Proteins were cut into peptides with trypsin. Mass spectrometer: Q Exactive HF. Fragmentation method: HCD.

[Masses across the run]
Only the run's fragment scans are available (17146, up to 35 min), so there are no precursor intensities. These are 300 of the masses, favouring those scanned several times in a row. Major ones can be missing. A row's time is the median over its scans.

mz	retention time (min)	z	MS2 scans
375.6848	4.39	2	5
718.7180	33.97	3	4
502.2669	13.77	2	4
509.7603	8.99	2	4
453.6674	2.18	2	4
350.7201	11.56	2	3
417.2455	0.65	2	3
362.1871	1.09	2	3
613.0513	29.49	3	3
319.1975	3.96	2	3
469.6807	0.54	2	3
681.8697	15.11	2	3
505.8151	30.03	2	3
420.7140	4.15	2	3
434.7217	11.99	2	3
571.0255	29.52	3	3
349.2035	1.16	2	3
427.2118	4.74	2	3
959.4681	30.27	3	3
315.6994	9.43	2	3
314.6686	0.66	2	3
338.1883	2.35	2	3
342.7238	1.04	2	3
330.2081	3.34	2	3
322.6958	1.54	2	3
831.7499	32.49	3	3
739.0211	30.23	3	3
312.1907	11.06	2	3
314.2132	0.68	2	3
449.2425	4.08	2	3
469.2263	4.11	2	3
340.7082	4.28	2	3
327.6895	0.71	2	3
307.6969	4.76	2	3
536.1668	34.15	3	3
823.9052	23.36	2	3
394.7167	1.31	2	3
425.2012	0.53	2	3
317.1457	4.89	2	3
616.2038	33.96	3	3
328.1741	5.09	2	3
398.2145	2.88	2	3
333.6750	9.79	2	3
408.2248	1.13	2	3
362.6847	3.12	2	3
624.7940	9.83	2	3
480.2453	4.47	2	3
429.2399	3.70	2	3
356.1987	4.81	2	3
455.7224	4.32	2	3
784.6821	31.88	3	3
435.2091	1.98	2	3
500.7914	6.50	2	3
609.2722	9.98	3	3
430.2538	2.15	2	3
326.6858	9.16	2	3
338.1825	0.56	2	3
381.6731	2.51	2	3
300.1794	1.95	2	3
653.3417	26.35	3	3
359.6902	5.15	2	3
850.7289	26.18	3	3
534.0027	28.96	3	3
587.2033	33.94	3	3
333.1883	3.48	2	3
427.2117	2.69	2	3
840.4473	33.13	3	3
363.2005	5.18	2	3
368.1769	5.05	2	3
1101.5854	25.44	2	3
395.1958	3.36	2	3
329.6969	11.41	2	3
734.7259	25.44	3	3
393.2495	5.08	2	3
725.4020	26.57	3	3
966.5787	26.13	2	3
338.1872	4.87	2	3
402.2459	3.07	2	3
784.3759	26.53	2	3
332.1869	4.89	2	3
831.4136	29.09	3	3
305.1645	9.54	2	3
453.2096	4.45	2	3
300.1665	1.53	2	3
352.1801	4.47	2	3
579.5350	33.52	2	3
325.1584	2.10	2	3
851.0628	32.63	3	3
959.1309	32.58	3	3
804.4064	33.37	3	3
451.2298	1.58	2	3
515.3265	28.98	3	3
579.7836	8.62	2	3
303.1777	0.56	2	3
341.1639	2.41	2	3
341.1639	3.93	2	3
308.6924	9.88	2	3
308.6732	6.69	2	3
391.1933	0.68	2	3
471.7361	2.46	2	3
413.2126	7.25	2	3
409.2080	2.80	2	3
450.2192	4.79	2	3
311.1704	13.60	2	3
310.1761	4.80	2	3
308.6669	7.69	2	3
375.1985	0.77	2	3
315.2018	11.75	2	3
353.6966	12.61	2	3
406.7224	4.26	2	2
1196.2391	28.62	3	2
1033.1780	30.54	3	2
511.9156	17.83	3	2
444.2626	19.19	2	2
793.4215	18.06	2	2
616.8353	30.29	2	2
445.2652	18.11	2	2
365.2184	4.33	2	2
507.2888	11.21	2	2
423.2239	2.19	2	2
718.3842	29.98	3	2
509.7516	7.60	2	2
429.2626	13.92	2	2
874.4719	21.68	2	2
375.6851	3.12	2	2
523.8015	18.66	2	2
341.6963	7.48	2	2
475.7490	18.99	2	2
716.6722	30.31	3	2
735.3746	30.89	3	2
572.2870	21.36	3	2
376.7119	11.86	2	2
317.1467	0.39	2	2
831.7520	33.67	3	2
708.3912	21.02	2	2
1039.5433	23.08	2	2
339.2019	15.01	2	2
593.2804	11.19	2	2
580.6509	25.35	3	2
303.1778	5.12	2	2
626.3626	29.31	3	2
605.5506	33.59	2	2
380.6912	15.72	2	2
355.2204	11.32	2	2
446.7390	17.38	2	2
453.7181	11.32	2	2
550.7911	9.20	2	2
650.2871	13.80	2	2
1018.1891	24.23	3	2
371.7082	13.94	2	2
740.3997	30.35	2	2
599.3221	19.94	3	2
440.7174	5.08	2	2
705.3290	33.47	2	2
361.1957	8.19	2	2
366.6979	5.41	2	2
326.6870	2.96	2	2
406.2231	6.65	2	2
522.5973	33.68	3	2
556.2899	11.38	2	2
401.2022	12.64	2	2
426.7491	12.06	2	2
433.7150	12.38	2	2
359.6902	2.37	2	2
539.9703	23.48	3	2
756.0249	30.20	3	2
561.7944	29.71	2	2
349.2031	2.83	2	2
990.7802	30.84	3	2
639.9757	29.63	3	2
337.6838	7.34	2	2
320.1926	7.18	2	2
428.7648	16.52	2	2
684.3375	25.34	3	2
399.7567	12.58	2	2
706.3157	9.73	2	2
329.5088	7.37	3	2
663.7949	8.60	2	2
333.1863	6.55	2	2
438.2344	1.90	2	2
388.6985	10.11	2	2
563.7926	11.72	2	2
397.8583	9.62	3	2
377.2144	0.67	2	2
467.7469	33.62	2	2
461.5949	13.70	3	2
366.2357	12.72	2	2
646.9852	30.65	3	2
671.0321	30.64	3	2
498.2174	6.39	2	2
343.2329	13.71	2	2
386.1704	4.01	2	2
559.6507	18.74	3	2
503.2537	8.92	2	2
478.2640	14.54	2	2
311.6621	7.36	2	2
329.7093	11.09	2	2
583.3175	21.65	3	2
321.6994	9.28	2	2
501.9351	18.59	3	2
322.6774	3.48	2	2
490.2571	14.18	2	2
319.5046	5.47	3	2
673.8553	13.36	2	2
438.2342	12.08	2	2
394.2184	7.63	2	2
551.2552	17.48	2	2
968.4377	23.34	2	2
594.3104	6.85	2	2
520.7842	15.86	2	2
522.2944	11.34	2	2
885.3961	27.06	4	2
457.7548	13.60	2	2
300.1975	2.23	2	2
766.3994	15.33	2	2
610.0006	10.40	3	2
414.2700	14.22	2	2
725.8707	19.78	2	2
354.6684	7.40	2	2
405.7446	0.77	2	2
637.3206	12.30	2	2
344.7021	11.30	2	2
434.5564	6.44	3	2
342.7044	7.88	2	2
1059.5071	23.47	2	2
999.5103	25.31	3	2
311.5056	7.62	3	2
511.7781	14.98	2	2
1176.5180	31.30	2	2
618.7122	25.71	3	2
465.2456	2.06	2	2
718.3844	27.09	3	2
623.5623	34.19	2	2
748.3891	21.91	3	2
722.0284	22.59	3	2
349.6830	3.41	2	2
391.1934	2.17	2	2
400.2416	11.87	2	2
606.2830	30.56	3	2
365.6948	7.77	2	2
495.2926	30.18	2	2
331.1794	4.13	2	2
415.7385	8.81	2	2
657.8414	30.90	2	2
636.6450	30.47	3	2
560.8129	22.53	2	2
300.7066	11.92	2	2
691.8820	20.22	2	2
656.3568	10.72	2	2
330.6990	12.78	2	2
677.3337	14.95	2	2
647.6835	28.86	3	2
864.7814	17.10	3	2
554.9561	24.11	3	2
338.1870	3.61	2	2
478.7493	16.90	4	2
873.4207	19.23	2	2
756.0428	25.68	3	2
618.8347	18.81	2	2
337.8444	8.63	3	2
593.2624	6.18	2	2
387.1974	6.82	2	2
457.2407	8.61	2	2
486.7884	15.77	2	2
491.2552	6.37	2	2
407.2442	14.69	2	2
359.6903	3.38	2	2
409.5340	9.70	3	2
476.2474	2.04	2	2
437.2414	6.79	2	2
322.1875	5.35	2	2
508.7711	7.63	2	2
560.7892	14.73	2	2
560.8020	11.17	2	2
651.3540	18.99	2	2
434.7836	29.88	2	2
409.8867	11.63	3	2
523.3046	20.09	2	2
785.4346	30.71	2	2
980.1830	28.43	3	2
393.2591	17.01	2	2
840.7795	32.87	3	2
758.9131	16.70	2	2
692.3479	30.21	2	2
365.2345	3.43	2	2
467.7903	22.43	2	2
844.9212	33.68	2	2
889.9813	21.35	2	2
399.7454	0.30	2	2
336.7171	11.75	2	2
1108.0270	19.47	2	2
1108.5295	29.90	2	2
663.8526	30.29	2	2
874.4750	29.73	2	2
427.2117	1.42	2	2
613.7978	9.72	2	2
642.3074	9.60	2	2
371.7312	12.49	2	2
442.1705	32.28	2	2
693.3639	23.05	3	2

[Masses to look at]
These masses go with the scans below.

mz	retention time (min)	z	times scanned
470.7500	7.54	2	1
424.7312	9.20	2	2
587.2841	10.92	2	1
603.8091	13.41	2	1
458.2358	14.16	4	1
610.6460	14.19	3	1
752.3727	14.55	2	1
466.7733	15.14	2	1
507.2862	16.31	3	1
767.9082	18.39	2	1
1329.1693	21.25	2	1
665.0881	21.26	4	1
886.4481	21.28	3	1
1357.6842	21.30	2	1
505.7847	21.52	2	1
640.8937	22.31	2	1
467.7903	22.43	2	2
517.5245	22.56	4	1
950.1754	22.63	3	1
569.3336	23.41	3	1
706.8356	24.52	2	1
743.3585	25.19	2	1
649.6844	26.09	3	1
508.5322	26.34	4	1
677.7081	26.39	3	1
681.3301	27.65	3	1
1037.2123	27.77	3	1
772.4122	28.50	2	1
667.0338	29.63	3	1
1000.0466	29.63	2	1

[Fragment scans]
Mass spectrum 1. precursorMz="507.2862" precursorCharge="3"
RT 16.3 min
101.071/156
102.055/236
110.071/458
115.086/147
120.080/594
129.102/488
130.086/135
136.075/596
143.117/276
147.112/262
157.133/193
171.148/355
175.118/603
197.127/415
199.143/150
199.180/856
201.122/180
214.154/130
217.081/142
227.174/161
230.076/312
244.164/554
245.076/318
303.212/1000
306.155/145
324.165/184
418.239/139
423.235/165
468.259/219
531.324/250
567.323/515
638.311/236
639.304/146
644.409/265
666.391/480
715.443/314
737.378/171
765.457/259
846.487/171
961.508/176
Candidates:
  QLDELGVVVVSHPK (fairly confident)
Fragment matches: 101.071: a_1, 102.055: Imm-E, 110.071: Imm-H, 129.102: y_1-H2O, 130.086: y_1-NH3, 147.112: y_1, 214.154: a_2, 244.164: y_2, 306.155: VSH-H2O internal, 324.165: VSH internal, 423.235: VVSH internal, 468.259: y_4, 567.323: y_5, 638.311: b_6-H2O, 666.391: y_6, 737.378: b_7-H2O, 765.457: y_7

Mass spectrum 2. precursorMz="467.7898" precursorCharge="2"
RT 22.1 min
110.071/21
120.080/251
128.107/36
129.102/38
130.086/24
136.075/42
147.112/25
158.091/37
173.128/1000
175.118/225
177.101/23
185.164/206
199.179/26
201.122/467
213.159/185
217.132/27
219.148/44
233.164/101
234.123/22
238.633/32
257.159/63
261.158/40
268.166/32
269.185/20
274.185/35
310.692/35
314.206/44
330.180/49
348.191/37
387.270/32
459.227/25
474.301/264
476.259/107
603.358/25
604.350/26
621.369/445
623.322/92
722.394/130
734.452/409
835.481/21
Candidates:
  SLLFSIVR (confident)
Fragment matches: 120.080: Imm-F, 158.091: y_1-NH3, 173.128: a_2, 175.118: y_1, 185.164: IV-CO internal, 201.122: b_2, 213.159: IV internal, 233.164: LF-CO internal, 257.159: y_2-NH3, 261.158: LF internal, 274.185: y_2, 314.206: b_3, 330.180: LFS-H2O internal, 348.191: LFS internal, 387.270: y_3, 474.301: y_4, 603.358: y_5-H2O, 621.369: y_5, 734.452: y_6

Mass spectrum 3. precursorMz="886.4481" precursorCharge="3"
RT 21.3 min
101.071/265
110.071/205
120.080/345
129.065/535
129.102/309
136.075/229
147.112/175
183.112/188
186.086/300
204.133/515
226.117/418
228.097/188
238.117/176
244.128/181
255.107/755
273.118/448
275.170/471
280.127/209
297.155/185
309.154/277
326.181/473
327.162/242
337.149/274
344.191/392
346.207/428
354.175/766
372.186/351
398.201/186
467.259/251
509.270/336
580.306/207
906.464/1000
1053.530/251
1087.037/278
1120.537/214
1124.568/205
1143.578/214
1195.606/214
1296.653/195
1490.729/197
Candidates:
  GAGSVIFTSTFVGHTAAFPGTAAYAAGK (confident)
Fragment matches: 101.071: a_2, 110.071: Imm-H, 120.080: Imm-F, 129.065: b_2, 129.102: y_1-H2O, 136.075: Imm-Y, 147.112: y_1, 186.086: b_3, 204.133: y_2, 226.117: GSV-H2O internal, 244.128: GSV internal, 255.107: b_4-H2O, 273.118: b_4, 275.170: y_3, 327.162: PGTA internal, 344.191: a_5, 346.207: y_4, 354.175: b_5-H2O, 372.186: b_5, 398.201: PGTAA internal, 467.259: b_6-H2O, 509.270: y_5, 580.306: y_6, 906.464: y_10, 1053.530: y_11, 1087.037: y_22++, 1124.568: y_12, 1143.578: y_23++, 1195.606: y_13, 1296.653: y_14, 1490.729: y_16

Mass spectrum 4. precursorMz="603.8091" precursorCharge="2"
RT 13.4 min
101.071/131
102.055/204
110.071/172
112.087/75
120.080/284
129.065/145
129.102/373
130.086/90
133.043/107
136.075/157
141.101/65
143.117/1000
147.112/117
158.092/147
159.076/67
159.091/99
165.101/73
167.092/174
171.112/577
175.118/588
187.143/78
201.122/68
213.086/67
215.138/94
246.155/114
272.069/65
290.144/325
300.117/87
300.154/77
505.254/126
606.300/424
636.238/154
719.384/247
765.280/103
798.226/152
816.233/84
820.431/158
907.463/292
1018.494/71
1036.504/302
Candidates:
  AVESTITMQAR (confident)
Fragment matches: 101.071: Imm-Q, 102.055: Imm-E, 112.087: Imm-R-NH3, 143.117: a_2, 158.092: y_1-NH3, 171.112: b_2, 175.118: y_1, 187.143: TI-CO internal, 215.138: TI internal, 246.155: y_2, 300.154: b_3, 505.254: y_4, 606.300: y_5, 719.384: y_6, 820.431: y_7, 907.463: y_8, 1018.494: y_9-H2O, 1036.504: y_9

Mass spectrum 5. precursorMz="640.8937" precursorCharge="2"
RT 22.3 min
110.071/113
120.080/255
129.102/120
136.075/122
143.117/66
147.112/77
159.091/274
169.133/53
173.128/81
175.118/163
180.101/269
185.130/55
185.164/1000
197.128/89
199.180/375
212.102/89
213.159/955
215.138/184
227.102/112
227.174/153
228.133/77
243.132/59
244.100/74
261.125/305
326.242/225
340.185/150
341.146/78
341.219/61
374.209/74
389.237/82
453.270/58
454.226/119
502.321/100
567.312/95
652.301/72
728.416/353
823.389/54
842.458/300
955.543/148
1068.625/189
Candidates:
  LVLINPELLEK (confident)
Fragment matches: 129.102: y_1-H2O, 147.112: y_1, 185.164: a_2, 199.180: LI-CO internal, 212.102: NP internal, 213.159: b_2, 215.138: EL-CO internal, 227.102: PE internal, 227.174: LI internal, 228.133: IN internal, 243.132: EL internal, 326.242: b_3, 340.185: PEL internal, 341.146: NPE internal, 341.219: LIN internal, 389.237: y_3, 453.270: PELL internal, 454.226: INPE internal, 502.321: y_4, 728.416: y_6, 842.458: y_7, 955.543: y_8, 1068.625: y_9

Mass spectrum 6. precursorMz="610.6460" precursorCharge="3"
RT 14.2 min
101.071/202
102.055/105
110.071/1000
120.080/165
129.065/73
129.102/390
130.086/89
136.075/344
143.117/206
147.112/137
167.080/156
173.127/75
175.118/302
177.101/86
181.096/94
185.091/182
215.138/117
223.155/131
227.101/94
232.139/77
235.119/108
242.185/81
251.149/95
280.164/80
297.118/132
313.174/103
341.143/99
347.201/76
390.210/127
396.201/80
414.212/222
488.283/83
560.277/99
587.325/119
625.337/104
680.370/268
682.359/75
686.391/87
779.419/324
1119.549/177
Candidates:
  LYHPSLPENPGHEIAR (fairly confident)
Fragment matches: 102.055: Imm-E, 110.071: Imm-H, 136.075: Imm-Y, 167.080: PS-H2O internal, 175.118: y_1, 185.091: PS internal, 227.101: PE internal, 235.119: HP internal, 313.174: y_5++, 341.143: PEN internal, 390.210: y_7++, 396.201: b_3-H2O, 414.212: b_3, 488.283: y_4, 560.277: y_10++, 625.337: y_5, 682.359: y_6, 779.419: y_7, 1119.549: y_10

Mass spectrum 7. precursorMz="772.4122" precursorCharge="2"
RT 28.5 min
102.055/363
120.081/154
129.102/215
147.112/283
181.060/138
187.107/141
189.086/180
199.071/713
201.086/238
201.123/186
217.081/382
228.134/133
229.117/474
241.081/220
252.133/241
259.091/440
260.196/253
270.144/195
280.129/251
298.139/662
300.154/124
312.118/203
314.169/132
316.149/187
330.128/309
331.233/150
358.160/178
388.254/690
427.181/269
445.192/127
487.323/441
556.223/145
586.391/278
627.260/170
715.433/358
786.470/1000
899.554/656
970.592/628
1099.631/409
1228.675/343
Candidates:
  ESVEEALAEVVGALK (confident)
Fragment matches: 102.055: a_1, 129.102: y_1-H2O, 147.112: y_1, 187.107: SV internal, 189.086: a_2, 199.071: b_2-H2O, 201.086: EA internal, 201.123: VE-CO internal, 217.081: b_2, 228.134: VGA internal, 229.117: VE internal, 241.081: EE-H2O internal, 259.091: EE internal, 260.196: y_2, 298.139: b_3-H2O, 300.154: AEV internal, 312.118: EEA-H2O internal, 314.169: EAL internal, 316.149: b_3, 330.128: EEA internal, 331.233: y_3, 358.160: VEE internal, 388.254: y_4, 427.181: b_4-H2O, 445.192: b_4, 487.323: y_5, 556.223: b_5-H2O, 586.391: y_6, 627.260: b_6-H2O, 715.433: y_7, 786.470: y_8, 899.554: y_9, 970.592: y_10, 1099.631: y_11, 1228.675: y_12

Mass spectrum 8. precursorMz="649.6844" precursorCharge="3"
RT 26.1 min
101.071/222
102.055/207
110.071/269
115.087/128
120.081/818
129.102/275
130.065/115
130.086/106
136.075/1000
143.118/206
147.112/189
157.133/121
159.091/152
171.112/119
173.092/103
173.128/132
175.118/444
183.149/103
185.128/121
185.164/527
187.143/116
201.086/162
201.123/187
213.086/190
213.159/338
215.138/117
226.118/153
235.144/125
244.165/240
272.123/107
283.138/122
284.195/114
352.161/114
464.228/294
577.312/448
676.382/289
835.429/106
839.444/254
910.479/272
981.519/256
Candidates:
  VIAEAPQGSIAAYVISMAR (confident)
Fragment matches: 101.071: Imm-Q, 102.055: Imm-E, 136.075: Imm-Y, 157.133: IA-CO internal, 173.092: AE-CO internal, 173.128: SI-CO internal, 175.118: y_1, 185.128: IA internal, 185.164: a_2, 201.086: AE internal, 201.123: SI internal, 213.159: b_2, 226.118: PQ internal, 272.123: AEA internal, 283.138: PQG internal, 284.195: b_3, 464.228: y_4, 577.312: y_5, 676.382: y_6, 835.429: b_9-H2O, 839.444: y_7, 910.479: y_8, 981.519: y_9

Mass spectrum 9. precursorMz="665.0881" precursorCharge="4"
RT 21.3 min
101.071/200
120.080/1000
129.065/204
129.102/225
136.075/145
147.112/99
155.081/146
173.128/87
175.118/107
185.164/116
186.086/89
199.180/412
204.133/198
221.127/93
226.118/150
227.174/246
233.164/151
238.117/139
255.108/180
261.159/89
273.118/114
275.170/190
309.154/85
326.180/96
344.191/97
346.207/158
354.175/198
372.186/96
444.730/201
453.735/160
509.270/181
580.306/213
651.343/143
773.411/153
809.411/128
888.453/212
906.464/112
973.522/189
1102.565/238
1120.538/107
Same neutral mass as scan 3, in a different charge state and at about the same time. Shared peaks include that scan's b_5, y_1, y_2, y_3, y_4, y_5, y_6 and y_10.
Candidates:
  GAGSVIFTSTFVGHTAAFPGTAAYAAGK (fairly confident)
Fragment matches: 101.071: a_2, 120.080: Imm-F, 129.065: b_2, 129.102: y_1-H2O, 136.075: Imm-Y, 147.112: y_1, 155.081: PG internal, 186.086: b_3, 204.133: y_2, 233.164: IF-CO internal, 255.108: b_4-H2O, 261.159: IF internal, 273.118: b_4, 275.170: y_3, 344.191: a_5, 346.207: y_4, 354.175: b_5-H2O, 372.186: b_5, 444.730: y_10-H2O++, 453.735: y_10++, 509.270: y_5, 580.306: y_6, 651.343: y_7, 809.411: y_9, 888.453: y_10-H2O, 906.464: y_10

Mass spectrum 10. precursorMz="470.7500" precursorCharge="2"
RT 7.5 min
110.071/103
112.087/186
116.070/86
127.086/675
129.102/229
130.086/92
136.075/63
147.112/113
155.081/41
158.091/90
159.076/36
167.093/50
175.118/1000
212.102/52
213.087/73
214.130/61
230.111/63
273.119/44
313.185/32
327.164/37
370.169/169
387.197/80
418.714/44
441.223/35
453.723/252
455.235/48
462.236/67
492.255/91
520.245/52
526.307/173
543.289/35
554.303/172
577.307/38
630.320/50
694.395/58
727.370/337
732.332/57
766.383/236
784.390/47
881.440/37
Candidates:
  [+57.0215]-RPSGVPDR (fairly confident)
Fragment matches: 112.087: Imm-R-NH3, 158.091: y_1-NH3, 175.118: y_1, 213.087: PD internal, 214.130: b_1, 273.119: y_2-NH3, 370.169: y_3-NH3, 387.197: y_3, 455.235: b_4, 462.236: parent-NH3++, 526.307: a_5, 543.289: y_5, 554.303: b_5, 630.320: y_6, 727.370: y_7, 766.383: b_7

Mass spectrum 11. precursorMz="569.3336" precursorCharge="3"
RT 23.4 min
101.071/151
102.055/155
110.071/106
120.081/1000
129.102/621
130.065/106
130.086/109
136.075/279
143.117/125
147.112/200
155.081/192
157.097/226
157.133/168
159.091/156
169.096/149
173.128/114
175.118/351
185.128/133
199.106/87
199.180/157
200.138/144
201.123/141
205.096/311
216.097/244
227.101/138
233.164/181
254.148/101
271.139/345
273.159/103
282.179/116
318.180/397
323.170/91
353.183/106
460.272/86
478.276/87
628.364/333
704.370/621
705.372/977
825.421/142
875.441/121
Candidates:
  GVNLPGVSIQLPALAEK (fairly confident)
Fragment matches: 101.071: Imm-Q, 102.055: Imm-E, 129.102: a_2, 130.086: y_1-NH3, 147.112: y_1, 157.097: b_2, 254.148: PGV internal, 271.139: b_3, 282.179: LPA internal, 460.272: y_4, 628.364: y_6

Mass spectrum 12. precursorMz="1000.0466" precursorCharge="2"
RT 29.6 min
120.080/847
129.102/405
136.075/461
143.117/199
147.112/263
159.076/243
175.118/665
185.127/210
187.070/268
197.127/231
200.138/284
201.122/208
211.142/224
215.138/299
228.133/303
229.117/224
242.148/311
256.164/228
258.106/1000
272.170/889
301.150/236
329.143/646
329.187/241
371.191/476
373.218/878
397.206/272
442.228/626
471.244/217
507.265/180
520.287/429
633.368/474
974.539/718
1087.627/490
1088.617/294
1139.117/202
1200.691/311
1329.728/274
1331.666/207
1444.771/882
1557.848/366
Candidates:
  ADAALLDELINNILFTPR (confident)
Fragment matches: 120.080: Imm-F, 159.076: a_2, 175.118: y_1, 185.127: AL internal, 187.070: b_2, 200.138: IN-CO internal, 201.122: LD-CO internal, 228.133: IN internal, 229.117: LD internal, 256.164: AAL internal, 258.106: b_3, 272.170: y_2, 301.150: a_4, 329.143: b_4, 371.191: DAAL internal, 373.218: y_3, 442.228: b_5, 471.244: LLDE internal, 520.287: y_4, 633.368: y_5, 974.539: y_8, 1087.627: y_9, 1200.691: y_10, 1329.728: y_11, 1444.771: y_12, 1557.848: y_13

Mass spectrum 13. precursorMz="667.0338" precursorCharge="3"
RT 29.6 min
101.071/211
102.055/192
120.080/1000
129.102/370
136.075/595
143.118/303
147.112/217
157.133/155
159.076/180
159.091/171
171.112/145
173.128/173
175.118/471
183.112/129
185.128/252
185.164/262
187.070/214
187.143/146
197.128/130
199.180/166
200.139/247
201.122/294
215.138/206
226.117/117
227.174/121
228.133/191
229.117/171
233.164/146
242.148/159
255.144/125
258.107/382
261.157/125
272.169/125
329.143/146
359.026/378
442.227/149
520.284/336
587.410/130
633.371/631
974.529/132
The same neutral mass as scan 12, in a different charge state and at about the same time. Shared peaks include scan 12's b_3, b_4, b_5, y_1, y_2, y_4, y_5 and y_8.
Candidates:
  ADAALLDELINNILFTPR (confident)
Fragment matches: 102.055: Imm-E, 120.080: Imm-F, 159.076: a_2, 175.118: y_1, 187.070: b_2, 255.144: y_2-NH3, 258.107: b_3, 272.169: y_2, 329.143: b_4, 442.227: b_5, 520.284: y_4, 633.371: y_5, 974.529: y_8

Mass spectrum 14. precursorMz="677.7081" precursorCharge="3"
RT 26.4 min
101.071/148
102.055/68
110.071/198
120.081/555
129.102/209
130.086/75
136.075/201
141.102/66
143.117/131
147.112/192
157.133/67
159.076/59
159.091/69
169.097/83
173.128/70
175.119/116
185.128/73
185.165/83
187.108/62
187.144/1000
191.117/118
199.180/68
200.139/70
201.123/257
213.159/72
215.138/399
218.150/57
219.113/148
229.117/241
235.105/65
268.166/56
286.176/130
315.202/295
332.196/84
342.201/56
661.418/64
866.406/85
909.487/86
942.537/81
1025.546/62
Candidates:
  TLAFLASTFHYLLTHPAK (fairly confident)
Fragment matches: 110.071: Imm-H, 120.081: Imm-F, 129.102: y_1-H2O, 130.086: y_1-NH3, 136.075: Imm-Y, 141.102: PA-CO internal, 147.112: y_1, 157.133: LA-CO internal, 159.076: AS internal, 169.097: PA internal, 185.128: LA internal, 187.144: a_2, 191.117: AF-CO internal, 200.139: y_2-H2O, 201.123: y_2-NH3, 215.138: b_2, 218.150: y_2, 219.113: AF internal, 268.166: b_3-H2O, 286.176: b_3, 315.202: y_3, 332.196: LAF internal, 942.537: y_8

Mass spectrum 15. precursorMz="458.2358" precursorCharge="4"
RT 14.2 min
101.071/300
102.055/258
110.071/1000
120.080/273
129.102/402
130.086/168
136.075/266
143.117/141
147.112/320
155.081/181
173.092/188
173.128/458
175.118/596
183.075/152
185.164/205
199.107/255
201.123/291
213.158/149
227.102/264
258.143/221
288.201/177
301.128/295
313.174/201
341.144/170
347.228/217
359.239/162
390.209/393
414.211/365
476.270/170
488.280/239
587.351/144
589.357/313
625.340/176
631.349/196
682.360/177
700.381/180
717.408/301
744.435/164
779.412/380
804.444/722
The same neutral mass as scan 6, in a different charge state and at about the same time. The peaks in common include scan 6's b_3, y_1, y_4, y_5, y_5++, y_6, y_7 and y_7++.
Candidates:
  LYHPSLPENPGHEIAR (fairly confident)
Fragment matches: 102.055: Imm-E, 110.071: Imm-H, 136.075: Imm-Y, 175.118: y_1, 313.174: y_5++, 341.144: PEN internal, 359.239: y_3, 390.209: y_7++, 414.211: b_3, 488.280: y_4, 625.340: y_5, 682.360: y_6, 779.412: y_7

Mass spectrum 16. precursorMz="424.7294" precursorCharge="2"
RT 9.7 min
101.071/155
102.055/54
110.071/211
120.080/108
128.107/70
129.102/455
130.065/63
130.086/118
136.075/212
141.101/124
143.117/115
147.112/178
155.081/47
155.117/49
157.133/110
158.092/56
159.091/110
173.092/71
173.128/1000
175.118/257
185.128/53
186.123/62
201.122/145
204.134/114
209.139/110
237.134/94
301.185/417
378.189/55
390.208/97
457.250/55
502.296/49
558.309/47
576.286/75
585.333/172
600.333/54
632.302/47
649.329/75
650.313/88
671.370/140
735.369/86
Candidates:
  IAEM[+15.9949]AGIK (tentative)
Fragment matches: 102.055: Imm-E, 129.102: y_1-H2O, 130.086: y_1-NH3, 147.112: y_1, 157.133: a_2, 185.128: b_2, 600.333: y_6-CH4SO, 671.370: y_7-CH4SO, 735.369: y_7

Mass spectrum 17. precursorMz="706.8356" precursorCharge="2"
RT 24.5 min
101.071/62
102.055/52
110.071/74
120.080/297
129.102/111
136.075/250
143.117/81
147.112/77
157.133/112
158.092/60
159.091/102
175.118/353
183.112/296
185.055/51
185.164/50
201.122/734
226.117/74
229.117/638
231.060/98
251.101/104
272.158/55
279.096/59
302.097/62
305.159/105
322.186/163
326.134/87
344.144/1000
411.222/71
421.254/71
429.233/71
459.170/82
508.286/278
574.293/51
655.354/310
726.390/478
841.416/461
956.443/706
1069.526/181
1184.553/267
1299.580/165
Candidates:
  LDDLDDAFSVFR (confident)
Fragment matches: 120.080: Imm-F, 158.092: y_1-NH3, 175.118: y_1, 201.122: a_2, 229.117: b_2, 231.060: DD internal, 302.097: DDA internal, 305.159: y_2-NH3, 322.186: y_2, 326.134: b_3-H2O, 344.144: b_3, 421.254: y_3, 459.170: DDLD internal, 508.286: y_4, 655.354: y_5, 726.390: y_6, 841.416: y_7, 956.443: y_8, 1069.526: y_9, 1184.553: y_10, 1299.580: y_11

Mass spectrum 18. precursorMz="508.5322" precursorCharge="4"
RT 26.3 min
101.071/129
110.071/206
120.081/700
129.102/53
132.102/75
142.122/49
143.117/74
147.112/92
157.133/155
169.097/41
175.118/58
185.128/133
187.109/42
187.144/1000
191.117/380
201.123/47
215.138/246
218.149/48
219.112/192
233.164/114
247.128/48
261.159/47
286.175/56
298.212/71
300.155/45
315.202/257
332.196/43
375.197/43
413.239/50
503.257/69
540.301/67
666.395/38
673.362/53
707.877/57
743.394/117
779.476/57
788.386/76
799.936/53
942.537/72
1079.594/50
The same neutral mass as scan 14, at another charge and at about the same time. Shared peaks include scan 14's b_2, b_3, y_1, y_2, y_3 and y_8.
Candidates:
  TLAFLASTFHYLLTHPAK (confident)
Fragment matches: 110.071: Imm-H, 120.081: Imm-F, 129.102: y_1-H2O, 147.112: y_1, 157.133: LA-CO internal, 169.097: PA internal, 185.128: LA internal, 187.144: a_2, 191.117: AF-CO internal, 201.123: y_2-NH3, 215.138: b_2, 218.149: y_2, 219.112: AF internal, 233.164: FL-CO internal, 261.159: FL internal, 286.175: b_3, 315.202: y_3, 332.196: LAF internal, 540.301: y_9++, 666.395: y_6, 707.877: y_12++, 743.394: y_13++, 779.476: y_7, 799.936: y_14++, 942.537: y_8, 1079.594: y_9

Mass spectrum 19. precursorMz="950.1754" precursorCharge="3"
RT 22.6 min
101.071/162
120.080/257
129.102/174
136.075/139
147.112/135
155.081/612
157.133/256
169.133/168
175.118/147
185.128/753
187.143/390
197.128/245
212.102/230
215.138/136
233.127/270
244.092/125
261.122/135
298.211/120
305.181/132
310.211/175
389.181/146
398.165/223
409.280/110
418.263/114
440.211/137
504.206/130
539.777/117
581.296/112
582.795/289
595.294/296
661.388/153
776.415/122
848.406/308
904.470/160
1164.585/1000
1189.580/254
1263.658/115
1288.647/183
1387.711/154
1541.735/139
Candidates:
  IAIPVLVIHGDDDQVVPYQDSGVLSAK (fairly confident)
Fragment matches: 101.071: Imm-Q, 129.102: y_1-H2O, 136.075: Imm-Y, 147.112: y_1, 157.133: a_2, 185.128: b_2, 298.211: b_3, 305.181: y_3, 310.211: IPV internal, 389.181: PYQ internal, 409.280: PVLV internal, 418.263: y_4, 504.206: PYQD internal, 582.795: y_11++, 661.388: y_7, 776.415: y_8, 904.470: y_9, 1164.585: y_11, 1263.658: y_12

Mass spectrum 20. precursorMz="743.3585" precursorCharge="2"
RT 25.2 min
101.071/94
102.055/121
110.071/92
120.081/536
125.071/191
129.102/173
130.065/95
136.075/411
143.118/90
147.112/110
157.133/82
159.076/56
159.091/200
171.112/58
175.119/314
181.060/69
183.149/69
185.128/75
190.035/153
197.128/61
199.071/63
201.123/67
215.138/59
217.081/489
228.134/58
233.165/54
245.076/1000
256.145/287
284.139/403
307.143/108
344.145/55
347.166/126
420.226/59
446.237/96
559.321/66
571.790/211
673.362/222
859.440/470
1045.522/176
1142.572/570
Candidates:
  DEVPWWNLVGDR (confident)
Fragment matches: 102.055: Imm-E, 159.091: Imm-W, 175.119: y_1, 197.128: VP internal, 217.081: a_2, 228.134: NL internal, 245.076: b_2, 256.145: PW-CO internal, 284.139: PW internal, 344.145: b_3, 347.166: y_3, 446.237: y_4, 559.321: y_5, 571.790: y_9++, 673.362: y_6, 859.440: y_7, 1045.522: y_8, 1142.572: y_9

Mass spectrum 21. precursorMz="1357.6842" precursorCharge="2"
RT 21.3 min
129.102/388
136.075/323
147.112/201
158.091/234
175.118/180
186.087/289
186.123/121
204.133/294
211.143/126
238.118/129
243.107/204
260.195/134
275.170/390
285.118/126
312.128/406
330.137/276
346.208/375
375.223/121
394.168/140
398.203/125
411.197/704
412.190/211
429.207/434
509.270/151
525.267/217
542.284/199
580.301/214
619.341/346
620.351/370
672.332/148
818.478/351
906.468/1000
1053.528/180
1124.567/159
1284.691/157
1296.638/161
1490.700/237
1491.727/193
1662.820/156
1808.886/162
Compared with scan 9, this peptide measures about 57.03 Da heavier. Recurring here: scan 9's y_1, y_2, y_3, y_4, y_5, y_6 and y_10. Shifted by that mass: that scan's b_5 to 429.207.
Candidates:
  [+57.0215]-GAGSVIFTSTFVGHTAAFPGTAAYAAGK (leaning)
Fragment matches: 129.102: y_1-H2O, 136.075: Imm-Y, 147.112: y_1, 158.091: a_2, 186.087: b_2, 186.123: y_2-H2O, 204.133: y_2, 243.107: b_3, 275.170: y_3, 312.128: b_4-H2O, 330.137: b_4, 346.208: y_4, 398.203: PGTAA internal, 411.197: b_5-H2O, 429.207: b_5, 509.270: y_5, 542.284: b_6, 580.301: y_6, 906.468: y_10, 1053.528: y_11, 1124.567: y_12, 1296.638: y_14, 1808.886: b_18

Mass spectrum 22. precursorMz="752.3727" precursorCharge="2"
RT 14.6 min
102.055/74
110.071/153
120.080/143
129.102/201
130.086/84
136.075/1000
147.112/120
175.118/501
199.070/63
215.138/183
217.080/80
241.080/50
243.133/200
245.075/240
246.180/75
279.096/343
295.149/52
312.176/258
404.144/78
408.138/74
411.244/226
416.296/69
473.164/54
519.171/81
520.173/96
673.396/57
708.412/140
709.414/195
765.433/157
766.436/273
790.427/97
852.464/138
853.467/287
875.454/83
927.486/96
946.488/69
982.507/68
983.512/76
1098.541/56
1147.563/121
Candidates:
  ESFNVHGISTGEVK (fairly confident)
Fragment matches: 102.055: a_1, 110.071: Imm-H, 120.080: Imm-F, 129.102: y_1-H2O, 130.086: y_1-NH3, 147.112: y_1, 199.070: b_2-H2O, 217.080: b_2, 246.180: y_2, 790.427: y_8, 927.486: y_9

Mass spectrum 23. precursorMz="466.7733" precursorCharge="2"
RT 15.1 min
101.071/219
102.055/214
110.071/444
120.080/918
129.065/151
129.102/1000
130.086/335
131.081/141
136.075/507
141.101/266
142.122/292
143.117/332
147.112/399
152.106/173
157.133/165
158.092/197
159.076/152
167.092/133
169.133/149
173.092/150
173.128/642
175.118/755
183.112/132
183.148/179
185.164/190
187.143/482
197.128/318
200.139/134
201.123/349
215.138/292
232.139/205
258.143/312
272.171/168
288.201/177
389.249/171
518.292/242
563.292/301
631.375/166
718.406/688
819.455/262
Candidates:
  LTSLELTR (confident)
Fragment matches: 102.055: Imm-E, 158.092: y_1-NH3, 175.118: y_1, 187.143: a_2, 197.128: b_2-H2O, 215.138: b_2, 389.249: y_3, 518.292: y_4, 631.375: y_5, 718.406: y_6, 819.455: y_7

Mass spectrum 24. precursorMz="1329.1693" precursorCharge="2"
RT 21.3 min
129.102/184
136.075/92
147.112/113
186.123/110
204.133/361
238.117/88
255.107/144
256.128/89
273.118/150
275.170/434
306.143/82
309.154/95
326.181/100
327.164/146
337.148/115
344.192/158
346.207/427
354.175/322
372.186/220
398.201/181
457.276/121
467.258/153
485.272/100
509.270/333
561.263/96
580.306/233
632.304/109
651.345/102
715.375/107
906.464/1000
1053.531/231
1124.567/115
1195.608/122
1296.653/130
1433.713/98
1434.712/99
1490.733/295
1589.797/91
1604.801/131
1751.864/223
Same neutral mass as scan 9, at another charge and at about the same time. Shared peaks include that scan's y_1, y_2, y_3, y_4, y_5, y_6, y_7 and y_10.
Candidates:
  GAGSVIFTSTFVGHTAAFPGTAAYAAGK (confident)
Fragment matches: 129.102: y_1-H2O, 136.075: Imm-Y, 147.112: y_1, 186.123: y_2-H2O, 204.133: y_2, 238.117: PGT-H2O internal, 255.107: b_4-H2O, 256.128: PGT internal, 273.118: b_4, 275.170: y_3, 306.143: AAY internal, 327.164: PGTA internal, 344.192: a_5, 346.207: y_4, 354.175: b_5-H2O, 372.186: b_5, 398.201: PGTAA internal, 457.276: a_6, 467.258: b_6-H2O, 485.272: b_6, 509.270: y_5, 561.263: PGTAAY internal, 580.306: y_6, 651.345: y_7, 715.375: b_8-H2O, 906.464: y_10, 1053.531: y_11, 1124.567: y_12, 1195.608: y_13, 1296.653: y_14, 1433.713: y_15, 1434.712: y_15 isotope, 1490.733: y_16, 1589.797: y_17, 1604.801: b_17, 1751.864: b_18

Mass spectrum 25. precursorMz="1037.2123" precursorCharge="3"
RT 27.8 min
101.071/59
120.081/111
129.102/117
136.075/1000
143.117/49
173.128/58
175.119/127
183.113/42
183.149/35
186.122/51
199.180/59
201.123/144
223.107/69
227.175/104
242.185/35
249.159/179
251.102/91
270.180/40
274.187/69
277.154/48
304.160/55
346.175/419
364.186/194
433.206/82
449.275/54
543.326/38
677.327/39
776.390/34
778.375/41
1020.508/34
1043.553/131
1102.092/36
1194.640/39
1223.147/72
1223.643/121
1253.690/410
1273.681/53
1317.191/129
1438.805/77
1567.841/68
Candidates:
  ISYISTGGGAFLEFVEGKPLPAVVMLEER (confident)
Fragment matches: 120.081: Imm-F, 136.075: Imm-Y, 173.128: a_2, 175.119: y_1, 183.113: b_2-H2O, 186.122: GK internal, 201.123: b_2, 223.107: SY-CO internal, 249.159: YI-CO internal, 251.102: SY internal, 270.180: AVV internal, 277.154: YI internal, 304.160: y_2, 346.175: b_3-H2O, 364.186: b_3, 433.206: y_3, 677.327: y_5, 776.390: y_6, 1043.553: y_9, 1102.092: y_19++, 1194.640: y_22++, 1223.147: y_23++, 1223.643: y_23++ isotope, 1253.690: y_11, 1317.191: y_25++, 1438.805: y_13, 1567.841: y_14

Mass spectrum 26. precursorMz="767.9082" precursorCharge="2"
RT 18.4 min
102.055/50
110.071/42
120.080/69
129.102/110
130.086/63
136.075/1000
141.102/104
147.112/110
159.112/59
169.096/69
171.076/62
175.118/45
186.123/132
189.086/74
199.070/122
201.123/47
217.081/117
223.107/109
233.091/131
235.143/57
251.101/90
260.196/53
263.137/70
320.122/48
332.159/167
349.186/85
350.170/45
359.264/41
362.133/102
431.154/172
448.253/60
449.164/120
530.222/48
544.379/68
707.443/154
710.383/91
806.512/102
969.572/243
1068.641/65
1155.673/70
Candidates:
  ESYSVYVYK[+57.0215]VLK (fairly confident)
Fragment matches: 102.055: a_1, 129.102: y_1-H2O, 130.086: y_1-NH3, 136.075: Imm-Y, 147.112: y_1, 189.086: a_2, 199.070: b_2-H2O, 217.081: b_2, 223.107: SY-CO internal, 233.091: SY-H2O internal, 235.143: VY-CO internal, 251.101: SY internal, 260.196: y_2, 263.137: VY internal, 332.159: YSV-H2O internal, 349.186: YK[+57.0215] internal, 350.170: YSV internal, 359.264: y_3, 362.133: b_3-H2O, 448.253: VYK[+57.0215] internal, 449.164: b_4-H2O, 544.379: y_4, 707.443: y_5, 806.512: y_6, 969.572: y_7, 1068.641: y_8, 1155.673: y_9

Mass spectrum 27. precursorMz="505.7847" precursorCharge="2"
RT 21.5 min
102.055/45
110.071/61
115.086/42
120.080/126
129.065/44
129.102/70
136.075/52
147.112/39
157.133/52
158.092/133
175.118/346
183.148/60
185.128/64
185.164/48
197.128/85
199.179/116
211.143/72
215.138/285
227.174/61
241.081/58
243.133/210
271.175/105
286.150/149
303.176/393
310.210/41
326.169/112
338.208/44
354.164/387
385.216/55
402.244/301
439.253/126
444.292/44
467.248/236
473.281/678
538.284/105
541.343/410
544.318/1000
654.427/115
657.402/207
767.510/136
Candidates:
  [-17.0265]-QELLAAVGAR (confident)
Fragment matches: 102.055: Imm-E, 129.065: GA internal, 157.133: LA-CO internal, 158.092: y_1-NH3, 175.118: y_1, 185.128: LA internal, 199.179: LL-CO internal, 227.174: LL internal, 241.081: b_2, 286.150: y_3-NH3, 303.176: y_3, 326.169: a_3, 354.164: b_3, 385.216: y_4-NH3, 402.244: y_4, 439.253: a_4, 467.248: b_4, 473.281: y_5, 538.284: b_5, 544.318: y_6, 657.402: y_7
Another precursor seems to contribute: EILLPLVGR, 2+, precursor 505.32. Ions: 243.133: b_2, 444.292: y_4, 541.343: y_5, 654.427: y_6, 767.510: y_7

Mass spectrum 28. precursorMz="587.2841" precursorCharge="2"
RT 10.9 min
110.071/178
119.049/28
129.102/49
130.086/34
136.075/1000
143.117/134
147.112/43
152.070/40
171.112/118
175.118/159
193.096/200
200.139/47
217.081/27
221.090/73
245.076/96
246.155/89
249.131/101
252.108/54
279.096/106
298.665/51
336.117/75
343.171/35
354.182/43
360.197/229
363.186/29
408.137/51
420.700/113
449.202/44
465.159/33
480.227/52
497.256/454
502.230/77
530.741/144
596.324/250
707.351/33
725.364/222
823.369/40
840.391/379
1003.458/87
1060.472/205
Candidates:
  LGYDEVHNAR (confident)
Fragment matches: 110.071: Imm-H, 136.075: Imm-Y, 143.117: a_2, 171.112: b_2, 175.118: y_1, 193.096: GY-CO internal, 217.081: DE-CO internal, 221.090: GY internal, 245.076: DE internal, 246.155: y_2, 252.108: HN internal, 279.096: YD internal, 298.665: y_5++, 336.117: GYD internal, 343.171: y_3-NH3, 354.182: y_6-H2O++, 360.197: y_3, 363.186: y_6++, 408.137: YDE internal, 420.700: y_7++, 449.202: b_4, 465.159: GYDE internal, 480.227: y_4-NH3, 497.256: y_4, 502.230: y_8++, 530.741: y_9++, 596.324: y_5, 707.351: y_6-H2O, 725.364: y_6, 823.369: y_7-NH3, 840.391: y_7, 1003.458: y_8, 1060.472: y_9

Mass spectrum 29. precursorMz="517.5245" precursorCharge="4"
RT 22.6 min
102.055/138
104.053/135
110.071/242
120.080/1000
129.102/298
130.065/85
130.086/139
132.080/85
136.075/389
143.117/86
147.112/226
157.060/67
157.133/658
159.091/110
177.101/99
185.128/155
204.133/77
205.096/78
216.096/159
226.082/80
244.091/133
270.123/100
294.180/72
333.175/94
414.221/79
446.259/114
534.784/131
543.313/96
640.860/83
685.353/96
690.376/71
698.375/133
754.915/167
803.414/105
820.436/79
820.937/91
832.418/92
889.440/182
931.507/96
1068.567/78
Candidates:
  ALNEMLDVLHKDIELGEK (confident)
Fragment matches: 102.055: Imm-E, 104.053: Imm-M, 110.071: Imm-H, 129.102: y_1-H2O, 130.086: y_1-NH3, 147.112: y_1, 157.133: a_2, 185.128: b_2, 216.096: NE-CO internal, 226.082: NE-H2O internal, 244.091: NE internal, 333.175: y_3, 446.259: y_4, 534.784: y_9++, 640.860: y_11++, 698.375: y_12++, 754.915: y_13++, 803.414: y_7, 820.436: y_14++, 820.937: y_14++ isotope, 931.507: y_8, 1068.567: y_9

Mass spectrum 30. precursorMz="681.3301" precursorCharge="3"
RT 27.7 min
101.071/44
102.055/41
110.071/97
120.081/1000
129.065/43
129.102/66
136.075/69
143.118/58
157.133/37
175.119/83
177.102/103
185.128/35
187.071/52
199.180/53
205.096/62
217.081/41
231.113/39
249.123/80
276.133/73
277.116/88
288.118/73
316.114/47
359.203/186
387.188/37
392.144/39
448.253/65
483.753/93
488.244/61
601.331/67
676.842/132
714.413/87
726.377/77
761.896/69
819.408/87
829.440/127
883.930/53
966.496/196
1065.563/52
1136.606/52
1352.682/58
Candidates:
  AGFEDAVSEAVHDILEPSR (confident)
Fragment matches: 101.071: a_2, 102.055: Imm-E, 110.071: Imm-H, 120.081: Imm-F, 129.065: b_2, 175.119: y_1, 177.102: GF-CO internal, 187.071: DA internal, 205.096: GF internal, 217.081: SE internal, 249.123: FE-CO internal, 276.133: b_3, 277.116: FE internal, 288.118: SEA internal, 316.114: EDA internal, 359.203: y_3, 387.188: AVSE internal, 392.144: FED internal, 483.753: y_8++, 488.244: y_4, 601.331: y_5, 676.842: y_12++, 714.413: y_6, 726.377: y_13++, 761.896: y_14++, 819.408: y_15++, 829.440: y_7, 883.930: y_16++, 966.496: y_8, 1065.563: y_9, 1136.606: y_10, 1352.682: y_12

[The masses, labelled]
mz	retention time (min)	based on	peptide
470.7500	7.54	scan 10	[+57.0215]-RPSGVPDR
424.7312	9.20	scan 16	IAEM[+15.9949]AGIK (uncertain)
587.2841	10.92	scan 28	LGYDEVHNAR
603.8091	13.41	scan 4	AVESTITMQAR
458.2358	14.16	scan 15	LYHPSLPENPGHEIAR
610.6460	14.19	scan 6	LYHPSLPENPGHEIAR
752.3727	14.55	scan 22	ESFNVHGISTGEVK
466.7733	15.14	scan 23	LTSLELTR
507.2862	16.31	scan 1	QLDELGVVVVSHPK
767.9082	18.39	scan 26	ESYSVYVYK[+57.0215]VLK
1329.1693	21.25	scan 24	GAGSVIFTSTFVGHTAAFPGTAAYAAGK
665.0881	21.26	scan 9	GAGSVIFTSTFVGHTAAFPGTAAYAAGK
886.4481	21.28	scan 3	GAGSVIFTSTFVGHTAAFPGTAAYAAGK
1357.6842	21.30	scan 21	[+57.0215]-GAGSVIFTSTFVGHTAAFPGTAAYAAGK (uncertain)
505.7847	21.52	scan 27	[-17.0265]-QELLAAVGAR
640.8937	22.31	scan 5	LVLINPELLEK
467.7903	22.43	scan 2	SLLFSIVR
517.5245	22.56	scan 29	ALNEMLDVLHKDIELGEK
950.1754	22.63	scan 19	IAIPVLVIHGDDDQVVPYQDSGVLSAK
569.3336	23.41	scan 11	GVNLPGVSIQLPALAEK
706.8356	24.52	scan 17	LDDLDDAFSVFR
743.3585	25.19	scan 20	DEVPWWNLVGDR
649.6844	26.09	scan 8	VIAEAPQGSIAAYVISMAR
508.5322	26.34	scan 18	TLAFLASTFHYLLTHPAK
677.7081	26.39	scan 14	TLAFLASTFHYLLTHPAK
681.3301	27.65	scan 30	AGFEDAVSEAVHDILEPSR
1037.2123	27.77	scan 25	ISYISTGGGAFLEFVEGKPLPAVVMLEER
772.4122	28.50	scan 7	ESVEEALAEVVGALK
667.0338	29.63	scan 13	ADAALLDELINNILFTPR
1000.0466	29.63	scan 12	ADAALLDELINNILFTPR